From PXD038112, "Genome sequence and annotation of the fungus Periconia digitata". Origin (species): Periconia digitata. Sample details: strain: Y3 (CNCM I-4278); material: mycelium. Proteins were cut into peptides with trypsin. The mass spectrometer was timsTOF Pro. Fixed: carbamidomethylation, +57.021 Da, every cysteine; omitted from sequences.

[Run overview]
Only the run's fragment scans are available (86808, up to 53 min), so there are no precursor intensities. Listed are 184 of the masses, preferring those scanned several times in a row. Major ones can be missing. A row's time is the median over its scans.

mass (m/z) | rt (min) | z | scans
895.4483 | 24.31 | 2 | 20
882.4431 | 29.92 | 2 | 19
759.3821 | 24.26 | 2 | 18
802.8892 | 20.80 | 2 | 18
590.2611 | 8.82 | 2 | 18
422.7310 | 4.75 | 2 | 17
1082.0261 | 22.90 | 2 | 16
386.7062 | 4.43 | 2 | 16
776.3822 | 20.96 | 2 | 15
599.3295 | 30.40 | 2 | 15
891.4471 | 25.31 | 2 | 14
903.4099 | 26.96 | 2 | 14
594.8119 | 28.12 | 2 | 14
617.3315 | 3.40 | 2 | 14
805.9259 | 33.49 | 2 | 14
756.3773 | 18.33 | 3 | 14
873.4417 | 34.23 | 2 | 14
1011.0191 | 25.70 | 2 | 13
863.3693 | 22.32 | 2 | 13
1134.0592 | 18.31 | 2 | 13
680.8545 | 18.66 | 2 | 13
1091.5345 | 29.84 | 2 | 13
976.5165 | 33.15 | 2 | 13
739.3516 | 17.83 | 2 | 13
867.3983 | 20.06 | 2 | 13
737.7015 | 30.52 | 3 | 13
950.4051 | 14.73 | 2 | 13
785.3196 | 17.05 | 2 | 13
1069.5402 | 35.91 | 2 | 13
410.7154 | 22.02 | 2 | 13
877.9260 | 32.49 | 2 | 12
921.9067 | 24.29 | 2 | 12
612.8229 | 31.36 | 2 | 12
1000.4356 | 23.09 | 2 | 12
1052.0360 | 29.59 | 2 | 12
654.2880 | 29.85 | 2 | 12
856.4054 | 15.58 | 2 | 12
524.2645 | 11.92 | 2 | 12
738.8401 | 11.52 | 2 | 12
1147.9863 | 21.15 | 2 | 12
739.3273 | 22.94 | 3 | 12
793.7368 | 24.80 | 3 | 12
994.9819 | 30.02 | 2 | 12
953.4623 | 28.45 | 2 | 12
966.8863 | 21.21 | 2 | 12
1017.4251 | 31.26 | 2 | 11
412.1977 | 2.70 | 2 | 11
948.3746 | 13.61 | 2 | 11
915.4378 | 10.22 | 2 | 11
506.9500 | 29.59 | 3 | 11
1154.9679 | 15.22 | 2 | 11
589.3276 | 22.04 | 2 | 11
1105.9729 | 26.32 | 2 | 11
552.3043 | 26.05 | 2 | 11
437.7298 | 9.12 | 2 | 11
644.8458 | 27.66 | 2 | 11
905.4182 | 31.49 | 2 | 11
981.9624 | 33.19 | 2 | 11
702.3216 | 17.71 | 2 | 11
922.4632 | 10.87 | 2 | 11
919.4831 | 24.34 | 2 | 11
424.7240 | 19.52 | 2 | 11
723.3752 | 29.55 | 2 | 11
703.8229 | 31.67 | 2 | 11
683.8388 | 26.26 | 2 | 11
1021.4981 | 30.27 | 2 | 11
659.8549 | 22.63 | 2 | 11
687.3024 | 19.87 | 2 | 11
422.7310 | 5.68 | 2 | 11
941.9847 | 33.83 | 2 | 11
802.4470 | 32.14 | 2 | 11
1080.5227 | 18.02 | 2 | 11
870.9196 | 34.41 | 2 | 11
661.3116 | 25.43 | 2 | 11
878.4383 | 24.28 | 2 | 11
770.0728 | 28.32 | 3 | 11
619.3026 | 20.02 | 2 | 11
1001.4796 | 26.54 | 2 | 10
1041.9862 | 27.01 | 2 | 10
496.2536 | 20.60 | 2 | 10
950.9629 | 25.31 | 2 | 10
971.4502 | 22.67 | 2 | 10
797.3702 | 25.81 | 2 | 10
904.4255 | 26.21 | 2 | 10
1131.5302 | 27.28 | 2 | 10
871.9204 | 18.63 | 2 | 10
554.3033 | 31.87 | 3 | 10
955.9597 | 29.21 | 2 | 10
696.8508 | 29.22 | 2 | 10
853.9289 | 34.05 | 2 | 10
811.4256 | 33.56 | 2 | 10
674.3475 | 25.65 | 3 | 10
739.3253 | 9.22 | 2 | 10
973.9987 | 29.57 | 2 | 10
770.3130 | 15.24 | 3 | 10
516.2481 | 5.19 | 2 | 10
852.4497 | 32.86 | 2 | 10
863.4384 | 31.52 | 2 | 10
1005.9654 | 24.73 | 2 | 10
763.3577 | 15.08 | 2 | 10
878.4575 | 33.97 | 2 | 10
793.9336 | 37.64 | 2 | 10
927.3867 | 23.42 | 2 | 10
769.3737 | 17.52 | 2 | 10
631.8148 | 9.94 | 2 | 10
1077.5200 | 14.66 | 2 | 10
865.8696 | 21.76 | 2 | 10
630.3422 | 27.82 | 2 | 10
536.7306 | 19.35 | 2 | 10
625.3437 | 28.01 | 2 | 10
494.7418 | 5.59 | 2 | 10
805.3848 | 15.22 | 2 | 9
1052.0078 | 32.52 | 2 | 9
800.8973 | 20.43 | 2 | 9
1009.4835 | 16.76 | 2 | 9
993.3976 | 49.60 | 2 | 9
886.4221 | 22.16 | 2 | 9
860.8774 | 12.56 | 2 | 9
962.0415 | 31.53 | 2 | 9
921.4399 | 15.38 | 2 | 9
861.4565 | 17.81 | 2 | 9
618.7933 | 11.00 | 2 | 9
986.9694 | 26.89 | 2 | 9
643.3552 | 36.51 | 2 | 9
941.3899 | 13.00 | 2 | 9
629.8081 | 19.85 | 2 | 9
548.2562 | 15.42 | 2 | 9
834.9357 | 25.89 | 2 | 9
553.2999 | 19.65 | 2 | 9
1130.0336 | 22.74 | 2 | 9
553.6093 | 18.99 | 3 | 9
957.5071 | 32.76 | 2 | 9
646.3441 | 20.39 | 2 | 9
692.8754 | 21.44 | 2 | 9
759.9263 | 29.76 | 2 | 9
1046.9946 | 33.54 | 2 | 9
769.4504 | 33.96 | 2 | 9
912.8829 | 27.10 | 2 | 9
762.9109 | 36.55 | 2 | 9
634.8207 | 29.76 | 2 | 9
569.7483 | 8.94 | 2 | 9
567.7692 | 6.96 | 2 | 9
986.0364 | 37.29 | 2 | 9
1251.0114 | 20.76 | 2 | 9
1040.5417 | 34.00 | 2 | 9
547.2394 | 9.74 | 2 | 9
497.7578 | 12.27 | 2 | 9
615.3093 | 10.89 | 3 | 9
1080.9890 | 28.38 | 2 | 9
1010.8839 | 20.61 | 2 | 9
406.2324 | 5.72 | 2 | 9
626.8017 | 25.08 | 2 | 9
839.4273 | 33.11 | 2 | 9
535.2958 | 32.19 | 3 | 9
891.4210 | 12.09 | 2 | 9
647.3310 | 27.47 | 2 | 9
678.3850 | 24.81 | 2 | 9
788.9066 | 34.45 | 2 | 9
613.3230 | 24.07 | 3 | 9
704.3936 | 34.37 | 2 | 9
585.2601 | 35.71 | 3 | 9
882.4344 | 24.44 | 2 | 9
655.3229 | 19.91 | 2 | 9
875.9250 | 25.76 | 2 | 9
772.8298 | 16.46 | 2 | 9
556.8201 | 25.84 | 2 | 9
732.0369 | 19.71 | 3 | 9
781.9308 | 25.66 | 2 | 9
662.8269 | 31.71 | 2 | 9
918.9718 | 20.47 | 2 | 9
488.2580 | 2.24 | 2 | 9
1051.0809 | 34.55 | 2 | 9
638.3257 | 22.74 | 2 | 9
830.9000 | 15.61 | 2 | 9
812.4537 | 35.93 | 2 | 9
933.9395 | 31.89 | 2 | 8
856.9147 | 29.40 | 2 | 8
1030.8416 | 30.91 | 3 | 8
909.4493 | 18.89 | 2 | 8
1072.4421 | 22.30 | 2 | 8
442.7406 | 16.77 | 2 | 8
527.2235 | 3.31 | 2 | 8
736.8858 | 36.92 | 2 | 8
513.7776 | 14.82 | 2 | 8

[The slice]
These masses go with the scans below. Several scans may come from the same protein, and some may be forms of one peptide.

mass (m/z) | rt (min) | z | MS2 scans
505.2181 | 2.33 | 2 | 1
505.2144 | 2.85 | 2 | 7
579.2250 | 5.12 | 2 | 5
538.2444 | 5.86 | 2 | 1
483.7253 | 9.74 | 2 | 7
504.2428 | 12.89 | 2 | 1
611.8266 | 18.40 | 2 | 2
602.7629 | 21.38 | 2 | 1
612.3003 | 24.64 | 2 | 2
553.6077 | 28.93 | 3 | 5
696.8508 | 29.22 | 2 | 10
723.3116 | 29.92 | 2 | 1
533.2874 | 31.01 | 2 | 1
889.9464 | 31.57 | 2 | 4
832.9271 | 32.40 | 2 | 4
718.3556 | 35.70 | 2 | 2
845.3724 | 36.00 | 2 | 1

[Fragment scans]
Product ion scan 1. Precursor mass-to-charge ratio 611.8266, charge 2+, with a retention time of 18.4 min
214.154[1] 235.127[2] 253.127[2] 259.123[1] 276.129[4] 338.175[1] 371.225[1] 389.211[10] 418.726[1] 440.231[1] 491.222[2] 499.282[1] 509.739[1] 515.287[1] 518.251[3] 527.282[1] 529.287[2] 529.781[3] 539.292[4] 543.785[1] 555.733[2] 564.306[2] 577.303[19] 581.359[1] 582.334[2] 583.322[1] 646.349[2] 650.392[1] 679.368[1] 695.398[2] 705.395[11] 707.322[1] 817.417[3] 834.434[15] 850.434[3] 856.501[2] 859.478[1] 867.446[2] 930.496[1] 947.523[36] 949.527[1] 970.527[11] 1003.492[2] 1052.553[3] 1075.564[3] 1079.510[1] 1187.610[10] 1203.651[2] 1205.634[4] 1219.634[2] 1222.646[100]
Proposed peptide: FQIEKPLNPH - very strong
Ions assigned:
precursor 1222.65
y8 947.52
y5 577.30
y7 834.43
b8 970.53
y6 705.40
b3 389.21
b2 276.13
y9 1075.56
y9-NH3 2+ 529.78
y7-NH3 817.42
b4 518.25
b5 646.35
y2 253.13
y9-H2O 2+ 529.29
y8-NH3 930.50
int. QIEK 499.28
int. IEK 371.23

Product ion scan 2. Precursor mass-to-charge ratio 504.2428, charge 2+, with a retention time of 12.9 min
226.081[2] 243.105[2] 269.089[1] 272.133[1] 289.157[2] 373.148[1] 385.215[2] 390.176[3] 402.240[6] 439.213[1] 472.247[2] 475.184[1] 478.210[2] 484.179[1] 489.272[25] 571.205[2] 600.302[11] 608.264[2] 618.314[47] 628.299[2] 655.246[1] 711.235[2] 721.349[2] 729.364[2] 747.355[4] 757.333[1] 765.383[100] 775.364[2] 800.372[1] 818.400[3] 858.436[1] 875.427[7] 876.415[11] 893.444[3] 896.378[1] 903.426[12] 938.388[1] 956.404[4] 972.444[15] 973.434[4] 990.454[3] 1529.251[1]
Proposed peptide: NQFESLNR - very strong
Ions assigned:
y6 765.38
y5 618.31
y4 489.27
y5-H2O 600.30
y7-NH3 876.42
y7-H2O 875.43
y3 402.24
y6-H2O 747.36
y7 893.44
b3 390.18
y2 289.16
y4-NH3 472.25
b2-NH3 226.08
y3-NH3 385.22
b2 243.11
b3-NH3 373.15
y2-NH3 272.13

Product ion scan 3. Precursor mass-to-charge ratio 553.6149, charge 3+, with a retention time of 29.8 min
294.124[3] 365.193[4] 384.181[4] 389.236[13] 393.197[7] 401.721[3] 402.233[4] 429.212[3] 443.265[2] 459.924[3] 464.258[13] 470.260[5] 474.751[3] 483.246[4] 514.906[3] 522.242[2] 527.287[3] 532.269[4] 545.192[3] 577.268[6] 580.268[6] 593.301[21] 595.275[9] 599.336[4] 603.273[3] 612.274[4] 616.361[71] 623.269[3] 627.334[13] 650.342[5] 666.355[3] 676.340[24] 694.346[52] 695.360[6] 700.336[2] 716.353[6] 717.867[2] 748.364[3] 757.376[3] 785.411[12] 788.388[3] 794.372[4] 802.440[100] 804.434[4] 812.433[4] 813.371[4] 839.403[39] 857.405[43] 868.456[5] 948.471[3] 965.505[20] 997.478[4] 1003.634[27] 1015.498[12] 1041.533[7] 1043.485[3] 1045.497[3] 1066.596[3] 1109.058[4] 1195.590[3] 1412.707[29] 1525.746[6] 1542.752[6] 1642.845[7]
Proposed peptide: no reliable match

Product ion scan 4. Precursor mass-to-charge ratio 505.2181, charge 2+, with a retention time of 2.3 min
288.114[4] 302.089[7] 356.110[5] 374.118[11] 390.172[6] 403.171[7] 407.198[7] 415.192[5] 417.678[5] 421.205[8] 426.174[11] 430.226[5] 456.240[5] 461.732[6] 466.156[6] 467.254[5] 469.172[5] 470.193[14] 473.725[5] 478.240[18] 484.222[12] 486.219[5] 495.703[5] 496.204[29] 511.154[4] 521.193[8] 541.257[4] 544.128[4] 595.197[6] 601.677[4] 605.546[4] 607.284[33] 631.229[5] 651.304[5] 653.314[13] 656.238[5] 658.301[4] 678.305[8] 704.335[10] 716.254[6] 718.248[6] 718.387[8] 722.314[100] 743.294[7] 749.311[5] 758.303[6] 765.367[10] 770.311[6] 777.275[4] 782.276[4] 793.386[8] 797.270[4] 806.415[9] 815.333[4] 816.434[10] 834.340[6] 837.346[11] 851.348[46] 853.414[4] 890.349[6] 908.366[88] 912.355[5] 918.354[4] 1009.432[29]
Proposed peptide: TGEDEATMR - strong
Ions assigned:
y6 722.31
y8 908.37
y7 851.35
y5 607.28
precursor-H2O 2+ 496.20
y4 478.24
int. EDE 374.12
y7 2+ 426.17
y3 407.20
y8-H2O 890.35
y7-NH3 834.34
y3-NH3 390.17
b3 288.11

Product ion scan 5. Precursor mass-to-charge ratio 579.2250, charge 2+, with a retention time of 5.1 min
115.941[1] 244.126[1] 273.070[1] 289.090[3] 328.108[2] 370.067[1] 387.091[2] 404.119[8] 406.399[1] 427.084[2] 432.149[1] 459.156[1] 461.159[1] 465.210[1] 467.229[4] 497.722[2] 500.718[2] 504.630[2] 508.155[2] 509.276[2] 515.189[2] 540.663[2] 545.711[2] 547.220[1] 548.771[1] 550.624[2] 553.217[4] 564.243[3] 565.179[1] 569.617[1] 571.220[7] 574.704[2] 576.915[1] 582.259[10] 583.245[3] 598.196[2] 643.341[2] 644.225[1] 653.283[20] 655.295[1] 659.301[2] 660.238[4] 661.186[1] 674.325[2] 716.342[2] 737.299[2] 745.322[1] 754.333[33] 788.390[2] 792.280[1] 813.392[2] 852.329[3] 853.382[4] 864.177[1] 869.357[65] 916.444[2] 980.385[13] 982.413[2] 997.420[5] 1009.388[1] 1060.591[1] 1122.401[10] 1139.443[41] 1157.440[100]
Proposed peptide: CQDTADEYR - very strong
Ions assigned:
precursor 1157.44
y7 869.36
y6 754.33
y5 653.28
y8-NH3 980.39
y4 582.26
b3 404.12
y8 997.42
y3 467.23
y4-H2O 564.24
y7-NH3 852.33
y6-NH3 737.30
b3-NH3 387.09

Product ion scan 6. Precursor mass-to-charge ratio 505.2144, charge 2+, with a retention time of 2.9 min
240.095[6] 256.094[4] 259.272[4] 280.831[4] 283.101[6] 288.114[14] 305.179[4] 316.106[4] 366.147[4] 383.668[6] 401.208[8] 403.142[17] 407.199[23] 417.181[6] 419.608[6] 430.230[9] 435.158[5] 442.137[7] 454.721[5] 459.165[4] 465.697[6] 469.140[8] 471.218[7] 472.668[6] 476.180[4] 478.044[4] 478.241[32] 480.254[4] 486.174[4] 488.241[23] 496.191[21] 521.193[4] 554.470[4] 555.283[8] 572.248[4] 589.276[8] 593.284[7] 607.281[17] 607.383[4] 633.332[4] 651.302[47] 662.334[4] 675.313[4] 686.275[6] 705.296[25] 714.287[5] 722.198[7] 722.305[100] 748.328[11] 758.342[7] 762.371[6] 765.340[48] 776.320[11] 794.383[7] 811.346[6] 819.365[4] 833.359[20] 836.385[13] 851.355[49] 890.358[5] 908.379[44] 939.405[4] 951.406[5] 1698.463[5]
Same precursor as scan 4. Shared peaks include scan 4's b3, y3, y4, y5, y6, y7 and y8.
Proposed peptide: TGEDEATMR - very strong
Ions assigned:
y6 722.31
y7 851.36
y8 908.38
y4 478.24
y6-NH3 705.30
y3 407.20
y7-H2O 833.36
y5 607.28
b4 403.14
b3 288.11
y5-H2O 589.28
b7-H2O 686.28
y7-H2O 2+ 417.18
y8-H2O 890.36
Probable second peptide in the scan: GDANYSPER [z=2] - y3 401.21, y4 488.24, b5 521.19, y5 651.30, y6 765.34, y7 836.39, y8 951.41

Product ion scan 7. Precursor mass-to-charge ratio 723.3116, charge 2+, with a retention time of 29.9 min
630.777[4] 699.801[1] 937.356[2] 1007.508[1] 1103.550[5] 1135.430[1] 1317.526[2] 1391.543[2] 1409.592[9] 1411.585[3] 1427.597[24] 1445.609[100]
Proposed peptide: unassigned

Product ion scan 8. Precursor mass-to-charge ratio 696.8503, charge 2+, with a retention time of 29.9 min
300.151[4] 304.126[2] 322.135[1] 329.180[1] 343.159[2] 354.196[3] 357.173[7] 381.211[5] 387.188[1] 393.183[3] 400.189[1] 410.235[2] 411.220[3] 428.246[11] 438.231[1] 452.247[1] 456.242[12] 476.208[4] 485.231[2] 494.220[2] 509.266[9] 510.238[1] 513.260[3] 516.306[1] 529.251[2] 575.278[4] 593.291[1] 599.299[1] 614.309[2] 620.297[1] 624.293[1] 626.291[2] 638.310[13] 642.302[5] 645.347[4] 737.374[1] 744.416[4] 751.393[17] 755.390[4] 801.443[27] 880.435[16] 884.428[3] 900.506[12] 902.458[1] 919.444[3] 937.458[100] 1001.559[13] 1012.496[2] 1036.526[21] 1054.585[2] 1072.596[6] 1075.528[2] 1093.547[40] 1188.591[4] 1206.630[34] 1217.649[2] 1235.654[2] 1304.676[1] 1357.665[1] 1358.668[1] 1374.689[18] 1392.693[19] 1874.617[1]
Proposed peptide: GELGVGELEGASFK - very strong
Ions assigned:
y9 937.46
y11 1093.55
y12 1206.63
y10 1036.53
precursor 1392.69
y7 751.39
y8 880.44
y6 638.31
b5 456.24
a5 428.25
y5 509.27
b4 357.17
y3 381.21
b7 642.30
b3 300.15
b8 755.39
y9-H2O 919.44
b9 884.43
b6 513.26
y11-H2O 1075.53
int. GVGE 343.16
b11 1012.50
a7 614.31
b5-H2O 438.23
y4 452.25
b8-H2O 737.37
y6-H2O 620.30
a4 329.18
b7-H2O 624.29
Probable second peptide in the scan: ASYATVGVEELVR [z=2] - b3 322.14, b5 494.22, b6 593.29, y6 744.42, y7 801.44, y8 900.51, y9 1001.56, y10 1072.60, y11 1235.65

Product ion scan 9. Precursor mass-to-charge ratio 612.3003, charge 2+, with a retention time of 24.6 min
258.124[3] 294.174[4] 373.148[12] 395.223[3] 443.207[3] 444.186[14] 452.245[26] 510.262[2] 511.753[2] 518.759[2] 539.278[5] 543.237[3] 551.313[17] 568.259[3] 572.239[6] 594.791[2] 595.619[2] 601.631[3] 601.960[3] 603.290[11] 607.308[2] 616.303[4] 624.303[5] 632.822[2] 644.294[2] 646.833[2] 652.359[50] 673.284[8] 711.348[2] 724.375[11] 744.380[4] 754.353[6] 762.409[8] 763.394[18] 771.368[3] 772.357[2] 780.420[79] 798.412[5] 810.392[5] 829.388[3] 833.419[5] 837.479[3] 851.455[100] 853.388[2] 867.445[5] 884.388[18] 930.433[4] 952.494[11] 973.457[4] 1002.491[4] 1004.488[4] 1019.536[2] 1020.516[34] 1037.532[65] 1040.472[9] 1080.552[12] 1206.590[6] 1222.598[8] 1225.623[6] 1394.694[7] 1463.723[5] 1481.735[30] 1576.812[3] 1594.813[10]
Proposed peptide: GEWAQTVGTFK - very strong
Ions assigned:
y8 851.46
y7 780.42
y9 1037.53
y6 652.36
y9-NH3 1020.52
y4 452.25
y7-NH3 763.39
y5 551.31
b4 444.19
b3 373.15
precursor-H2O 2+ 603.29
b6 673.28
y7-H2O 762.41
b5 572.24
b7-H2O 754.35
b9 930.43
y2 294.17
int. WA 258.12
y3 395.22
b8 829.39
y9-H2O 1019.54
y9-H2O 2+ 510.26
b7 772.36

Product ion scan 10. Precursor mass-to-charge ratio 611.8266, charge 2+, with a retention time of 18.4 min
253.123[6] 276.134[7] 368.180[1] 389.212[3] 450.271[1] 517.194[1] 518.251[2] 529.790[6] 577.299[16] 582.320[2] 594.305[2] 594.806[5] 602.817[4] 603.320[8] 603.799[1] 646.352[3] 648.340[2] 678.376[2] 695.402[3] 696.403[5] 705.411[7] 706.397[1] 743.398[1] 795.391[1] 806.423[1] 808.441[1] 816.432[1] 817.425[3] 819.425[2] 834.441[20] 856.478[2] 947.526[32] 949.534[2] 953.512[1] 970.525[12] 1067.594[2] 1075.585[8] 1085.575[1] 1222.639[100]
The same precursor as scan 1 and at about the same time. The peaks in common include that scan's b5, b8, y2, y5, y6, y7, y8 and y9.
Proposed peptide: FQIEKPLNPH - very strong
Ions assigned:
y8 947.53
y7 834.44
y5 577.30
b8 970.53
precursor-NH3 2+ 603.32
y9 1075.59
y6 705.41
b2 276.13
y2 253.12
y9-NH3 2+ 529.79
precursor-H2O 2+ 602.82
b3 389.21
y7-NH3 817.43
b5 646.35
b9 1067.59
b7 856.48
b4 518.25
y7-H2O 816.43
b8-NH3 953.51
b6 743.40

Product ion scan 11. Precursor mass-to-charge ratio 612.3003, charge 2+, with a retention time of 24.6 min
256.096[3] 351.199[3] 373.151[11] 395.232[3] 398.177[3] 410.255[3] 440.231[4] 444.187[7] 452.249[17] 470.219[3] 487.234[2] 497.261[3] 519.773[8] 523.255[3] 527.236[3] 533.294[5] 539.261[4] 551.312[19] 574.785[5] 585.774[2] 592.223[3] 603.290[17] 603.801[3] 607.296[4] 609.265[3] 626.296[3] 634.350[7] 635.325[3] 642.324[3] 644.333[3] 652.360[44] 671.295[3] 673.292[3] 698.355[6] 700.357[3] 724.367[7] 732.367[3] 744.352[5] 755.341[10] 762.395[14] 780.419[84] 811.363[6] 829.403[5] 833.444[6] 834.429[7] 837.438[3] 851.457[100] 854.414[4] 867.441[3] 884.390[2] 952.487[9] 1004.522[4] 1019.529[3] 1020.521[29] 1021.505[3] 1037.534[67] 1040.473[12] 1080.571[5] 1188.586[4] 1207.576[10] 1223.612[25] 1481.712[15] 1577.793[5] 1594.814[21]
The same precursor as scan 9 and at about the same time. Recurring here: scan 9's b6, y3, y4, y5, y6, y7, y8 and y9.
Proposed peptide: GEWAQTVGTFK - very strong
Ions assigned:
y8 851.46
y7 780.42
y9 1037.53
y6 652.36
y9-NH3 1020.52
y5 551.31
y4 452.25
precursor-H2O 2+ 603.29
b3 373.15
b7-NH3 755.34
y8-NH3 834.43
y6-H2O 634.35
b4 444.19
b8-H2O 811.36
y8-H2O 833.44
y10-H2O 2+ 574.79
y3 395.23
precursor-NH3 2+ 603.80
b6 673.29
y9-H2O 1019.53

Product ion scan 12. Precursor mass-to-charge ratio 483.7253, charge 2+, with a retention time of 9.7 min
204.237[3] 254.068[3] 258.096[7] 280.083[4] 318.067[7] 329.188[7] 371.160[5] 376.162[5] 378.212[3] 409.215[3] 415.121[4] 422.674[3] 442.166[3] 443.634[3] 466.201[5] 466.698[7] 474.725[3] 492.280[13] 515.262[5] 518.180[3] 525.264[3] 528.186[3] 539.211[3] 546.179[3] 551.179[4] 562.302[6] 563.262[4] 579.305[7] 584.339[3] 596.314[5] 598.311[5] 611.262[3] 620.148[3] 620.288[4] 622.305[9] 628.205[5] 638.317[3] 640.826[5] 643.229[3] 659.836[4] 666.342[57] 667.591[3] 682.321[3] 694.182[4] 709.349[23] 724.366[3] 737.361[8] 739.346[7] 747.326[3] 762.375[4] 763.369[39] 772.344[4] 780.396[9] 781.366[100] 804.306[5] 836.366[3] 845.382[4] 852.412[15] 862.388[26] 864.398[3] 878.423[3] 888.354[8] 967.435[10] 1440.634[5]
Proposed peptide: NADSSFTPK - very strong
Ions assigned:
y7 781.37
y6 666.34
y7-H2O 763.37
y8 852.41
y4 492.28
y5 579.31
precursor-H2O 2+ 474.73

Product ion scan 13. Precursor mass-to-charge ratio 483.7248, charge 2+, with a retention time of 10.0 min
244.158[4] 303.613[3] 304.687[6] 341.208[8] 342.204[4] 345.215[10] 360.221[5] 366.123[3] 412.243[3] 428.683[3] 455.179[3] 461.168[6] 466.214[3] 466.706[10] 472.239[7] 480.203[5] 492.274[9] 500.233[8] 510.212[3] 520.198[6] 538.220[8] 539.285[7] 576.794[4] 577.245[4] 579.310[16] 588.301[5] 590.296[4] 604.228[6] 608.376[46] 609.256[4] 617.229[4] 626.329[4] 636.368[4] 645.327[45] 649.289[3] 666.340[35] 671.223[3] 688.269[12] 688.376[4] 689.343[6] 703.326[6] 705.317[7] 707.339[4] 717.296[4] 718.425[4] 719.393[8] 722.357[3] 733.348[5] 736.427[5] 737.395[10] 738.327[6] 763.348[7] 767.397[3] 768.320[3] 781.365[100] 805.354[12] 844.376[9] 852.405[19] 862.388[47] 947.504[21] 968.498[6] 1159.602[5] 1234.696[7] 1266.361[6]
The same precursor as scan 12 and at about the same time. The peaks in common include that scan's y4, y5, y6, y7 and y8.
Proposed peptide: NADSSFTPK - very strong
Ions assigned:
y7 781.37
y6 666.34
y8 852.41
y5 579.31
y3 345.22
y4 492.27
y7-H2O 763.35
b6-H2O 604.23

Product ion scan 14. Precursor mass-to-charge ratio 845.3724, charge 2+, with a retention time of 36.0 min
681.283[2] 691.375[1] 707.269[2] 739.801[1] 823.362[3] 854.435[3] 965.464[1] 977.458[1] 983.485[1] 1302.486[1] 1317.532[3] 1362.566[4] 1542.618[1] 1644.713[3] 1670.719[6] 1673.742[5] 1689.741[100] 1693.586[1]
Proposed peptide: no reliable match

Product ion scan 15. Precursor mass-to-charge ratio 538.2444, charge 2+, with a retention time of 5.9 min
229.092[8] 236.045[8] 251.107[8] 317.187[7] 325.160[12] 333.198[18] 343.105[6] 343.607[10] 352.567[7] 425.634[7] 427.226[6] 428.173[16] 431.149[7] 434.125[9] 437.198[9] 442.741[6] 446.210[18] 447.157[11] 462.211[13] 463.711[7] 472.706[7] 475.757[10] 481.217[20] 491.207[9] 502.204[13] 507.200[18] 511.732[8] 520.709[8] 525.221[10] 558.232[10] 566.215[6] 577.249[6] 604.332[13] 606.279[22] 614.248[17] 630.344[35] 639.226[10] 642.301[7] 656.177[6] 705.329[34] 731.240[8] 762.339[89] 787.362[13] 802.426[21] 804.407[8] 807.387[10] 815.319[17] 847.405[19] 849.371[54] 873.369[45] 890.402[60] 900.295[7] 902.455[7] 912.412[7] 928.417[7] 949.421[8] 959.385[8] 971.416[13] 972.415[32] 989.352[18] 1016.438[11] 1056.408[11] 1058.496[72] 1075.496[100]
Proposed peptide: NAQGQDEWK - strong
Ions assigned:
y6 762.34
y7 890.40
y7-NH3 873.37
y5 705.33
y8 2+ 481.22
y2 333.20
b6 614.25
y7-NH3 2+ 437.20
y8-NH3 2+ 472.71

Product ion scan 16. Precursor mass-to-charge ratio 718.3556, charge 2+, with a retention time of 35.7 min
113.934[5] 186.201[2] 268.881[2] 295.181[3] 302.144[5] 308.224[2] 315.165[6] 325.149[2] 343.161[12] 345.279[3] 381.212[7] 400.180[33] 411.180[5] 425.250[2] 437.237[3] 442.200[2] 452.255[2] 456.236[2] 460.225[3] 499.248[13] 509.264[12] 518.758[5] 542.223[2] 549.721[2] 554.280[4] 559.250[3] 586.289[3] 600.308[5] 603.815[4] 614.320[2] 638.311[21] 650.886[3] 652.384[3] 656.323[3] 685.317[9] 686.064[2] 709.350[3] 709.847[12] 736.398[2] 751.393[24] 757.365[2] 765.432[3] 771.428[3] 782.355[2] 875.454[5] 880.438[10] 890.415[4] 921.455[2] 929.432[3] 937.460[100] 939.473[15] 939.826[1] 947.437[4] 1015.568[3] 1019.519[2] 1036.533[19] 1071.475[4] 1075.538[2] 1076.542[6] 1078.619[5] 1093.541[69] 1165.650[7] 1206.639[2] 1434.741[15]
Compared with scan 8, this peptide measures about 43.01 Da heavier. The peaks in common include that scan's y5, y6, y7, y8, y9, y10, y11 and y12. Shifted by that mass: that scan's b3 to 343.16, b4 to 400.18, b5 to 499.25, b7 to 685.32.
Proposed peptide: (carb)-GELGVGELEGASFK - strong
Ions assigned:
y9 937.46
y11 1093.54
b4 400.18
y7 751.39
y6 638.31
y10 1036.53
b5 499.25
b3 343.16
precursor-NH3 2+ 709.85
y5 509.26
y8 880.44
b7 685.32
y3 381.21
a3 315.17
y11-NH3 1076.54
y12 2+ 603.82
precursor-H2O 2+ 709.35
y9-H2O 2+ 460.23
y10-NH3 1019.52
b3-H2O 325.15
y11-H2O 1075.54
y4 452.26
y12 1206.64

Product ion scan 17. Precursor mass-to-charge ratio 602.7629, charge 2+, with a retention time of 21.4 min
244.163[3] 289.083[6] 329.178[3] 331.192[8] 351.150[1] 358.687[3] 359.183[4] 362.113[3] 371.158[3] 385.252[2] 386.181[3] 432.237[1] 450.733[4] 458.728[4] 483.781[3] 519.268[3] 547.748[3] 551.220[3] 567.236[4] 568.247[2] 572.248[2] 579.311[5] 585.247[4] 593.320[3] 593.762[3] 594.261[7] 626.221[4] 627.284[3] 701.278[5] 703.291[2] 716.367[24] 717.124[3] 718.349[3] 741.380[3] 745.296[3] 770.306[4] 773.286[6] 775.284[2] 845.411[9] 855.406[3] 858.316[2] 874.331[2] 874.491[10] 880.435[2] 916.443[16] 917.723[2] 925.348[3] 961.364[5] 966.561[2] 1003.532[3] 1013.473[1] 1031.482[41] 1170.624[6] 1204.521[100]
Proposed peptide: (ac)-MDAEHFTSPK - very strong
Ions assigned:
precursor 1204.52
y9 1031.48
y6 716.37
y8 916.44
y7 845.41
y3 331.19
b2 289.08
b6 773.29
y5 579.31
b8 961.36
b5 626.22
y8 2+ 458.73
y2 244.16
int. HFT 386.18
a6 745.30
precursor-H2O 2+ 593.76
y6 2+ 358.69
b7 874.33
y9-H2O 1013.47
y4 432.24

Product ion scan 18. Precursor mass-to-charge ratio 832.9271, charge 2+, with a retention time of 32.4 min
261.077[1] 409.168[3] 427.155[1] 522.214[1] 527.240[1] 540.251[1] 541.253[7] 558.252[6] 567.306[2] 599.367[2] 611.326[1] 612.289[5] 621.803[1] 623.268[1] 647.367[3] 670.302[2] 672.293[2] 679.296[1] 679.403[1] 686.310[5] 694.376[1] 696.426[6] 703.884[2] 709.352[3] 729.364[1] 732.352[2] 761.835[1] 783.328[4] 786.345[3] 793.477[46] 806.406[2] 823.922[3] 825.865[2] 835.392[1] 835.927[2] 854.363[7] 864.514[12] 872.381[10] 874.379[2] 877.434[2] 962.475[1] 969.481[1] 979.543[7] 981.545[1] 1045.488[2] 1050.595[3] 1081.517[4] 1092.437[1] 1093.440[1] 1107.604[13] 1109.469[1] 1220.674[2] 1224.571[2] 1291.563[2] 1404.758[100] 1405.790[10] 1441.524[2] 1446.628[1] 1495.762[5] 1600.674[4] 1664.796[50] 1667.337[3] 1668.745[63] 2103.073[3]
Proposed peptide: EMPSLGADAPPPELIK - very strong
Ions assigned:
y14 1404.76
y7 793.48
y11 1107.60
y8 864.51
b9 872.38
y9 979.54
b9-H2O 854.36
y6 696.43
b5 558.25
b7 686.31
b8-H2O 783.33
y10 1050.60
precursor-H2O 2+ 823.92
y5 599.37
y12 1220.67
y14-NH3 2+ 694.38
y6-NH3 679.40
b4-H2O 427.16
b5-H2O 540.25

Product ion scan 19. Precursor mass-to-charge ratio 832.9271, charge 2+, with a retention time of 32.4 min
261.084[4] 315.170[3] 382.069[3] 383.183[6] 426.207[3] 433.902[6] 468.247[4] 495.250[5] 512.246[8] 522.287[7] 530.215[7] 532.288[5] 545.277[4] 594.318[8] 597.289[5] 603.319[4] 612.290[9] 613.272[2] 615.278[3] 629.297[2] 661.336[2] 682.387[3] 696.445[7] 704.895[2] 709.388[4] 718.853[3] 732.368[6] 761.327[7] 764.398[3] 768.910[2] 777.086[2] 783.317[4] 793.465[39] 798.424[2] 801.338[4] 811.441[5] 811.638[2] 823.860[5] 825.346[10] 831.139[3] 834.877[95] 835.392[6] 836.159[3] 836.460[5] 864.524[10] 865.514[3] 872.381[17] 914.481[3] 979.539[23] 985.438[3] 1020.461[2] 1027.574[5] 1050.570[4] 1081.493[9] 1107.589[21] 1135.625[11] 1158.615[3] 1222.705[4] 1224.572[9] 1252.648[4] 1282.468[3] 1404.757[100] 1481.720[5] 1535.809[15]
The same precursor as scan 18 and at about the same time. Recurring here: that scan's b9, y7, y8, y9, y11 and y14.
Proposed peptide: EMPSLGADAPPPELIK - strong
Ions assigned:
y14 1404.76
y7 793.47
y9 979.54
y11 1107.59
b9 872.38
y15 1535.81
y8 864.52
b8-H2O 783.32
b2 261.08
y10 1050.57
b8 801.34
b6 615.28

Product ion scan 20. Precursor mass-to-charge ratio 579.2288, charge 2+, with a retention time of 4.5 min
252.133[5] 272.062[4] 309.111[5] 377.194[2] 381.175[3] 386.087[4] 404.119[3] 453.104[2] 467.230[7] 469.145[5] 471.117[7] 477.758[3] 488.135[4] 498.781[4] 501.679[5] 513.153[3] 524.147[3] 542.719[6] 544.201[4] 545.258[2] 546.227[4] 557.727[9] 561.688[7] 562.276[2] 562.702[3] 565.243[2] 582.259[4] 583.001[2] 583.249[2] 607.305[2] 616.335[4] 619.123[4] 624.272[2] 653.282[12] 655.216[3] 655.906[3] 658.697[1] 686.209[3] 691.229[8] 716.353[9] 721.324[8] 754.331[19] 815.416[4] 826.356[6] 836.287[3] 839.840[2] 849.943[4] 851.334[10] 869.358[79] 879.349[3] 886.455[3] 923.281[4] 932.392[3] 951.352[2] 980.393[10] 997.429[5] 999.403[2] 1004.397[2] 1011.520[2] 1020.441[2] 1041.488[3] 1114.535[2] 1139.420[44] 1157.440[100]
Same precursor as scan 5. The peaks in common include that scan's b3, y3, y4, y5, y6, y7 and y8.
Proposed peptide: CQDTADEYR - very strong
Ions assigned:
precursor 1157.44
y7 869.36
y6 754.33
y5 653.28
y7-H2O 851.33
y8-NH3 980.39
b6 691.23
y3 467.23
y8 997.43
y4 582.26
b4-NH3 488.14
b3 404.12

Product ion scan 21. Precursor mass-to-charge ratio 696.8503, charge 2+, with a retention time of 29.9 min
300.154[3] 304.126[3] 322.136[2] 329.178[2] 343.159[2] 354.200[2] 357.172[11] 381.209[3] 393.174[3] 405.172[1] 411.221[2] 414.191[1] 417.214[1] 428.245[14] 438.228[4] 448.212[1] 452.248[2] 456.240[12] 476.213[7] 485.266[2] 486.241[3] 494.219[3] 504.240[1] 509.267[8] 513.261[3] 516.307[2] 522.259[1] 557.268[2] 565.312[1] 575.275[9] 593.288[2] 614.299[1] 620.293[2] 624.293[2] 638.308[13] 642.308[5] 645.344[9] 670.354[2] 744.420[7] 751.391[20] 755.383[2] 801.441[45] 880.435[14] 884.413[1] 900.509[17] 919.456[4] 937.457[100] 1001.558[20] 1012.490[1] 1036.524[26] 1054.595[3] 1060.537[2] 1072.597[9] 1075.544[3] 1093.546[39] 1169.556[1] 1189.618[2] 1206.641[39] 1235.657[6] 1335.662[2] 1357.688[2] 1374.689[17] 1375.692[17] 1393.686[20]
Same precursor as scan 8 and at about the same time. Shared peaks include that scan's y5, y6, y7, y8, y9, y10, y11 and y12.
Proposed peptide: GELGVGELEGASFK - very strong
Ions assigned:
y9 937.46
y11 1093.55
y12 1206.64
y10 1036.52
y7 751.39
y8 880.44
a5 428.25
y6 638.31
b5 456.24
b4 357.17
y5 509.27
b7 642.31
y9-H2O 919.46
b5-H2O 438.23
y3 381.21
b3 300.15
y11-H2O 1075.54
b6 513.26
y13 1335.66
y4 452.25
b8 755.38
b7-H2O 624.29
y6-H2O 620.29
a6 485.27
y12-NH3 1189.62
int. GVGE 343.16
a4 329.18
b11 1012.49
b9 884.41
Probable second peptide in the scan: ASYATVGVEELVR [z=2] - b3 322.14, b4 393.17, b5 494.22, y4 516.31, b6 593.29, y6 744.42, y7 801.44, y8 900.51, y9 1001.56, y10 1072.60, y11 1235.66

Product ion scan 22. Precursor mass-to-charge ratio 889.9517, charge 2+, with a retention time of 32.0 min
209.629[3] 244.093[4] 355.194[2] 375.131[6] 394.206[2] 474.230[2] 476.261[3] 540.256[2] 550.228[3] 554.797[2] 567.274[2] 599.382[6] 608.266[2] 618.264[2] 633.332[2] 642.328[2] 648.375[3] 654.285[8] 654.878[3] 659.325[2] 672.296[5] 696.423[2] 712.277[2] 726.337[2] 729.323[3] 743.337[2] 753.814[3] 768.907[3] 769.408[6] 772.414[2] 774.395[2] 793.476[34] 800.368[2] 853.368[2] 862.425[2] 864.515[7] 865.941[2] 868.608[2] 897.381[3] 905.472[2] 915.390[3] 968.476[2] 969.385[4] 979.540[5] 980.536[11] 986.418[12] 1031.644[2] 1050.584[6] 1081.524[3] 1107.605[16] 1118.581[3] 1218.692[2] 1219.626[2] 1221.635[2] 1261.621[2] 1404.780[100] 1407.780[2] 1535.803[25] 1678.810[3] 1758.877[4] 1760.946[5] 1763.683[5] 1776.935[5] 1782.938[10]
Against scan 18, the neutral mass is about 114.05 Da heavier. The peaks in common include scan 18's y6, y7, y8, y9, y10, y11 and y14. Moved by the same mass: that scan's b5 to 672.30 (b6 here), b7 to 800.37 (b8 here), b9 to 986.42 (b10 here).
Proposed peptide: NEMPSLGADAPPPELIK - very strong
Ions assigned:
y14 1404.78
y7 793.48
y15 1535.80
y11 1107.61
b10 986.42
b6-H2O 654.29
y8 864.52
b3 375.13
y5 599.38
y10 1050.58
b6 672.30
y9 979.54
b10-NH3 969.39
b2 244.09
b9 915.39
b9-H2O 897.38
b7 729.32
y6 696.42
b8 800.37
int. PSLG 355.19

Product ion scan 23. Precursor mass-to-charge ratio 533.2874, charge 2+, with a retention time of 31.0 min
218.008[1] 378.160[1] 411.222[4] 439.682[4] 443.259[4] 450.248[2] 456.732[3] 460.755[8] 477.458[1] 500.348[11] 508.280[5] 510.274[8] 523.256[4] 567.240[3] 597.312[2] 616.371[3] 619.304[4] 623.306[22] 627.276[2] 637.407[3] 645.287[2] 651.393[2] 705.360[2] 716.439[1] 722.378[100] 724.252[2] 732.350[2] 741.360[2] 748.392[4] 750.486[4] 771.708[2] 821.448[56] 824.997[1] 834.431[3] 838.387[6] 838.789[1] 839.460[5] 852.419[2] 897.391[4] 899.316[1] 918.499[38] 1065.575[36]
Proposed peptide: FPVVDYIGR - very strong
Ions assigned:
y6 722.38
y7 821.45
y8 918.50
y5 623.31
y4 508.28
b4 443.26
y7 2+ 411.22
b7 834.43
y6-NH3 705.36
int. VDY 378.16

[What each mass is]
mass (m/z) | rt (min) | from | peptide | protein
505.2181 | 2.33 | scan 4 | TGEDEATMR | Succinate dehydrogenase assembly factor 2, mitochondrial (A0A9W4UCX0)
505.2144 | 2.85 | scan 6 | TGEDEATMR | Succinate dehydrogenase assembly factor 2, mitochondrial (A0A9W4UCX0)
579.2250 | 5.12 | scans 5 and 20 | CQDTADEYR | Succinate dehydrogenase assembly factor 2, mitochondrial (A0A9W4UCX0)
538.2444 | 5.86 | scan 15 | NAQGQDEWK | Succinate dehydrogenase assembly factor 2, mitochondrial (A0A9W4UCX0)
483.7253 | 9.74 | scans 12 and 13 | NADSSFTPK | Succinate dehydrogenase assembly factor 2, mitochondrial (A0A9W4UCX0)
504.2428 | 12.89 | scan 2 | NQFESLNR | Succinate dehydrogenase assembly factor 2, mitochondrial (A0A9W4UCX0)
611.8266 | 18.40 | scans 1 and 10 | FQIEKPLNPH | Succinate dehydrogenase assembly factor 2, mitochondrial (A0A9W4UCX0)
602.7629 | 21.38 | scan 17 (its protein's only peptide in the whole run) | (ac)-MDAEHFTSPK | Aspartate-semialdehyde dehydrogenase (A0A9W4XU55) (rests on one peptide)
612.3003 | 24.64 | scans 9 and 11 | GEWAQTVGTFK | Succinate dehydrogenase assembly factor 2, mitochondrial (A0A9W4UCX0)
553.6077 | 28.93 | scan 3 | no label | -
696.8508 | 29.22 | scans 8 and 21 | GELGVGELEGASFK | Succinate dehydrogenase assembly factor 2, mitochondrial (A0A9W4UCX0)
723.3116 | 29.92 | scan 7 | no label | -
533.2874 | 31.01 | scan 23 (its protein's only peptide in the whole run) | FPVVDYIGR | Choline-sulfatase (A0A9W4UAT7) (rests on one peptide)
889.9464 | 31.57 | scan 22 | NEMPSLGADAPPPELIK | Succinate dehydrogenase assembly factor 2, mitochondrial (A0A9W4UCX0)
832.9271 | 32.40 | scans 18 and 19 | EMPSLGADAPPPELIK | Succinate dehydrogenase assembly factor 2, mitochondrial (A0A9W4UCX0)
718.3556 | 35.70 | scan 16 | (carb)-GELGVGELEGASFK | Succinate dehydrogenase assembly factor 2, mitochondrial (A0A9W4UCX0)
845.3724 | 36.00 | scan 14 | no label | -

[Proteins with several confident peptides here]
- Scans 1, 2, 4, 5, 6, 8, 9, 10, 11, 12, 13, 15, 16, 18, 19, 20, 21 and 22: 10 peptides of Succinate dehydrogenase assembly factor 2, mitochondrial (PDIGIT_LOCUS6094, A0A9W4UCX0). These scans cover residues 32-39, 41-49, 51-60, 70-95, 132-145, 152-160, 236-244 and 250-260 of its 309 residues.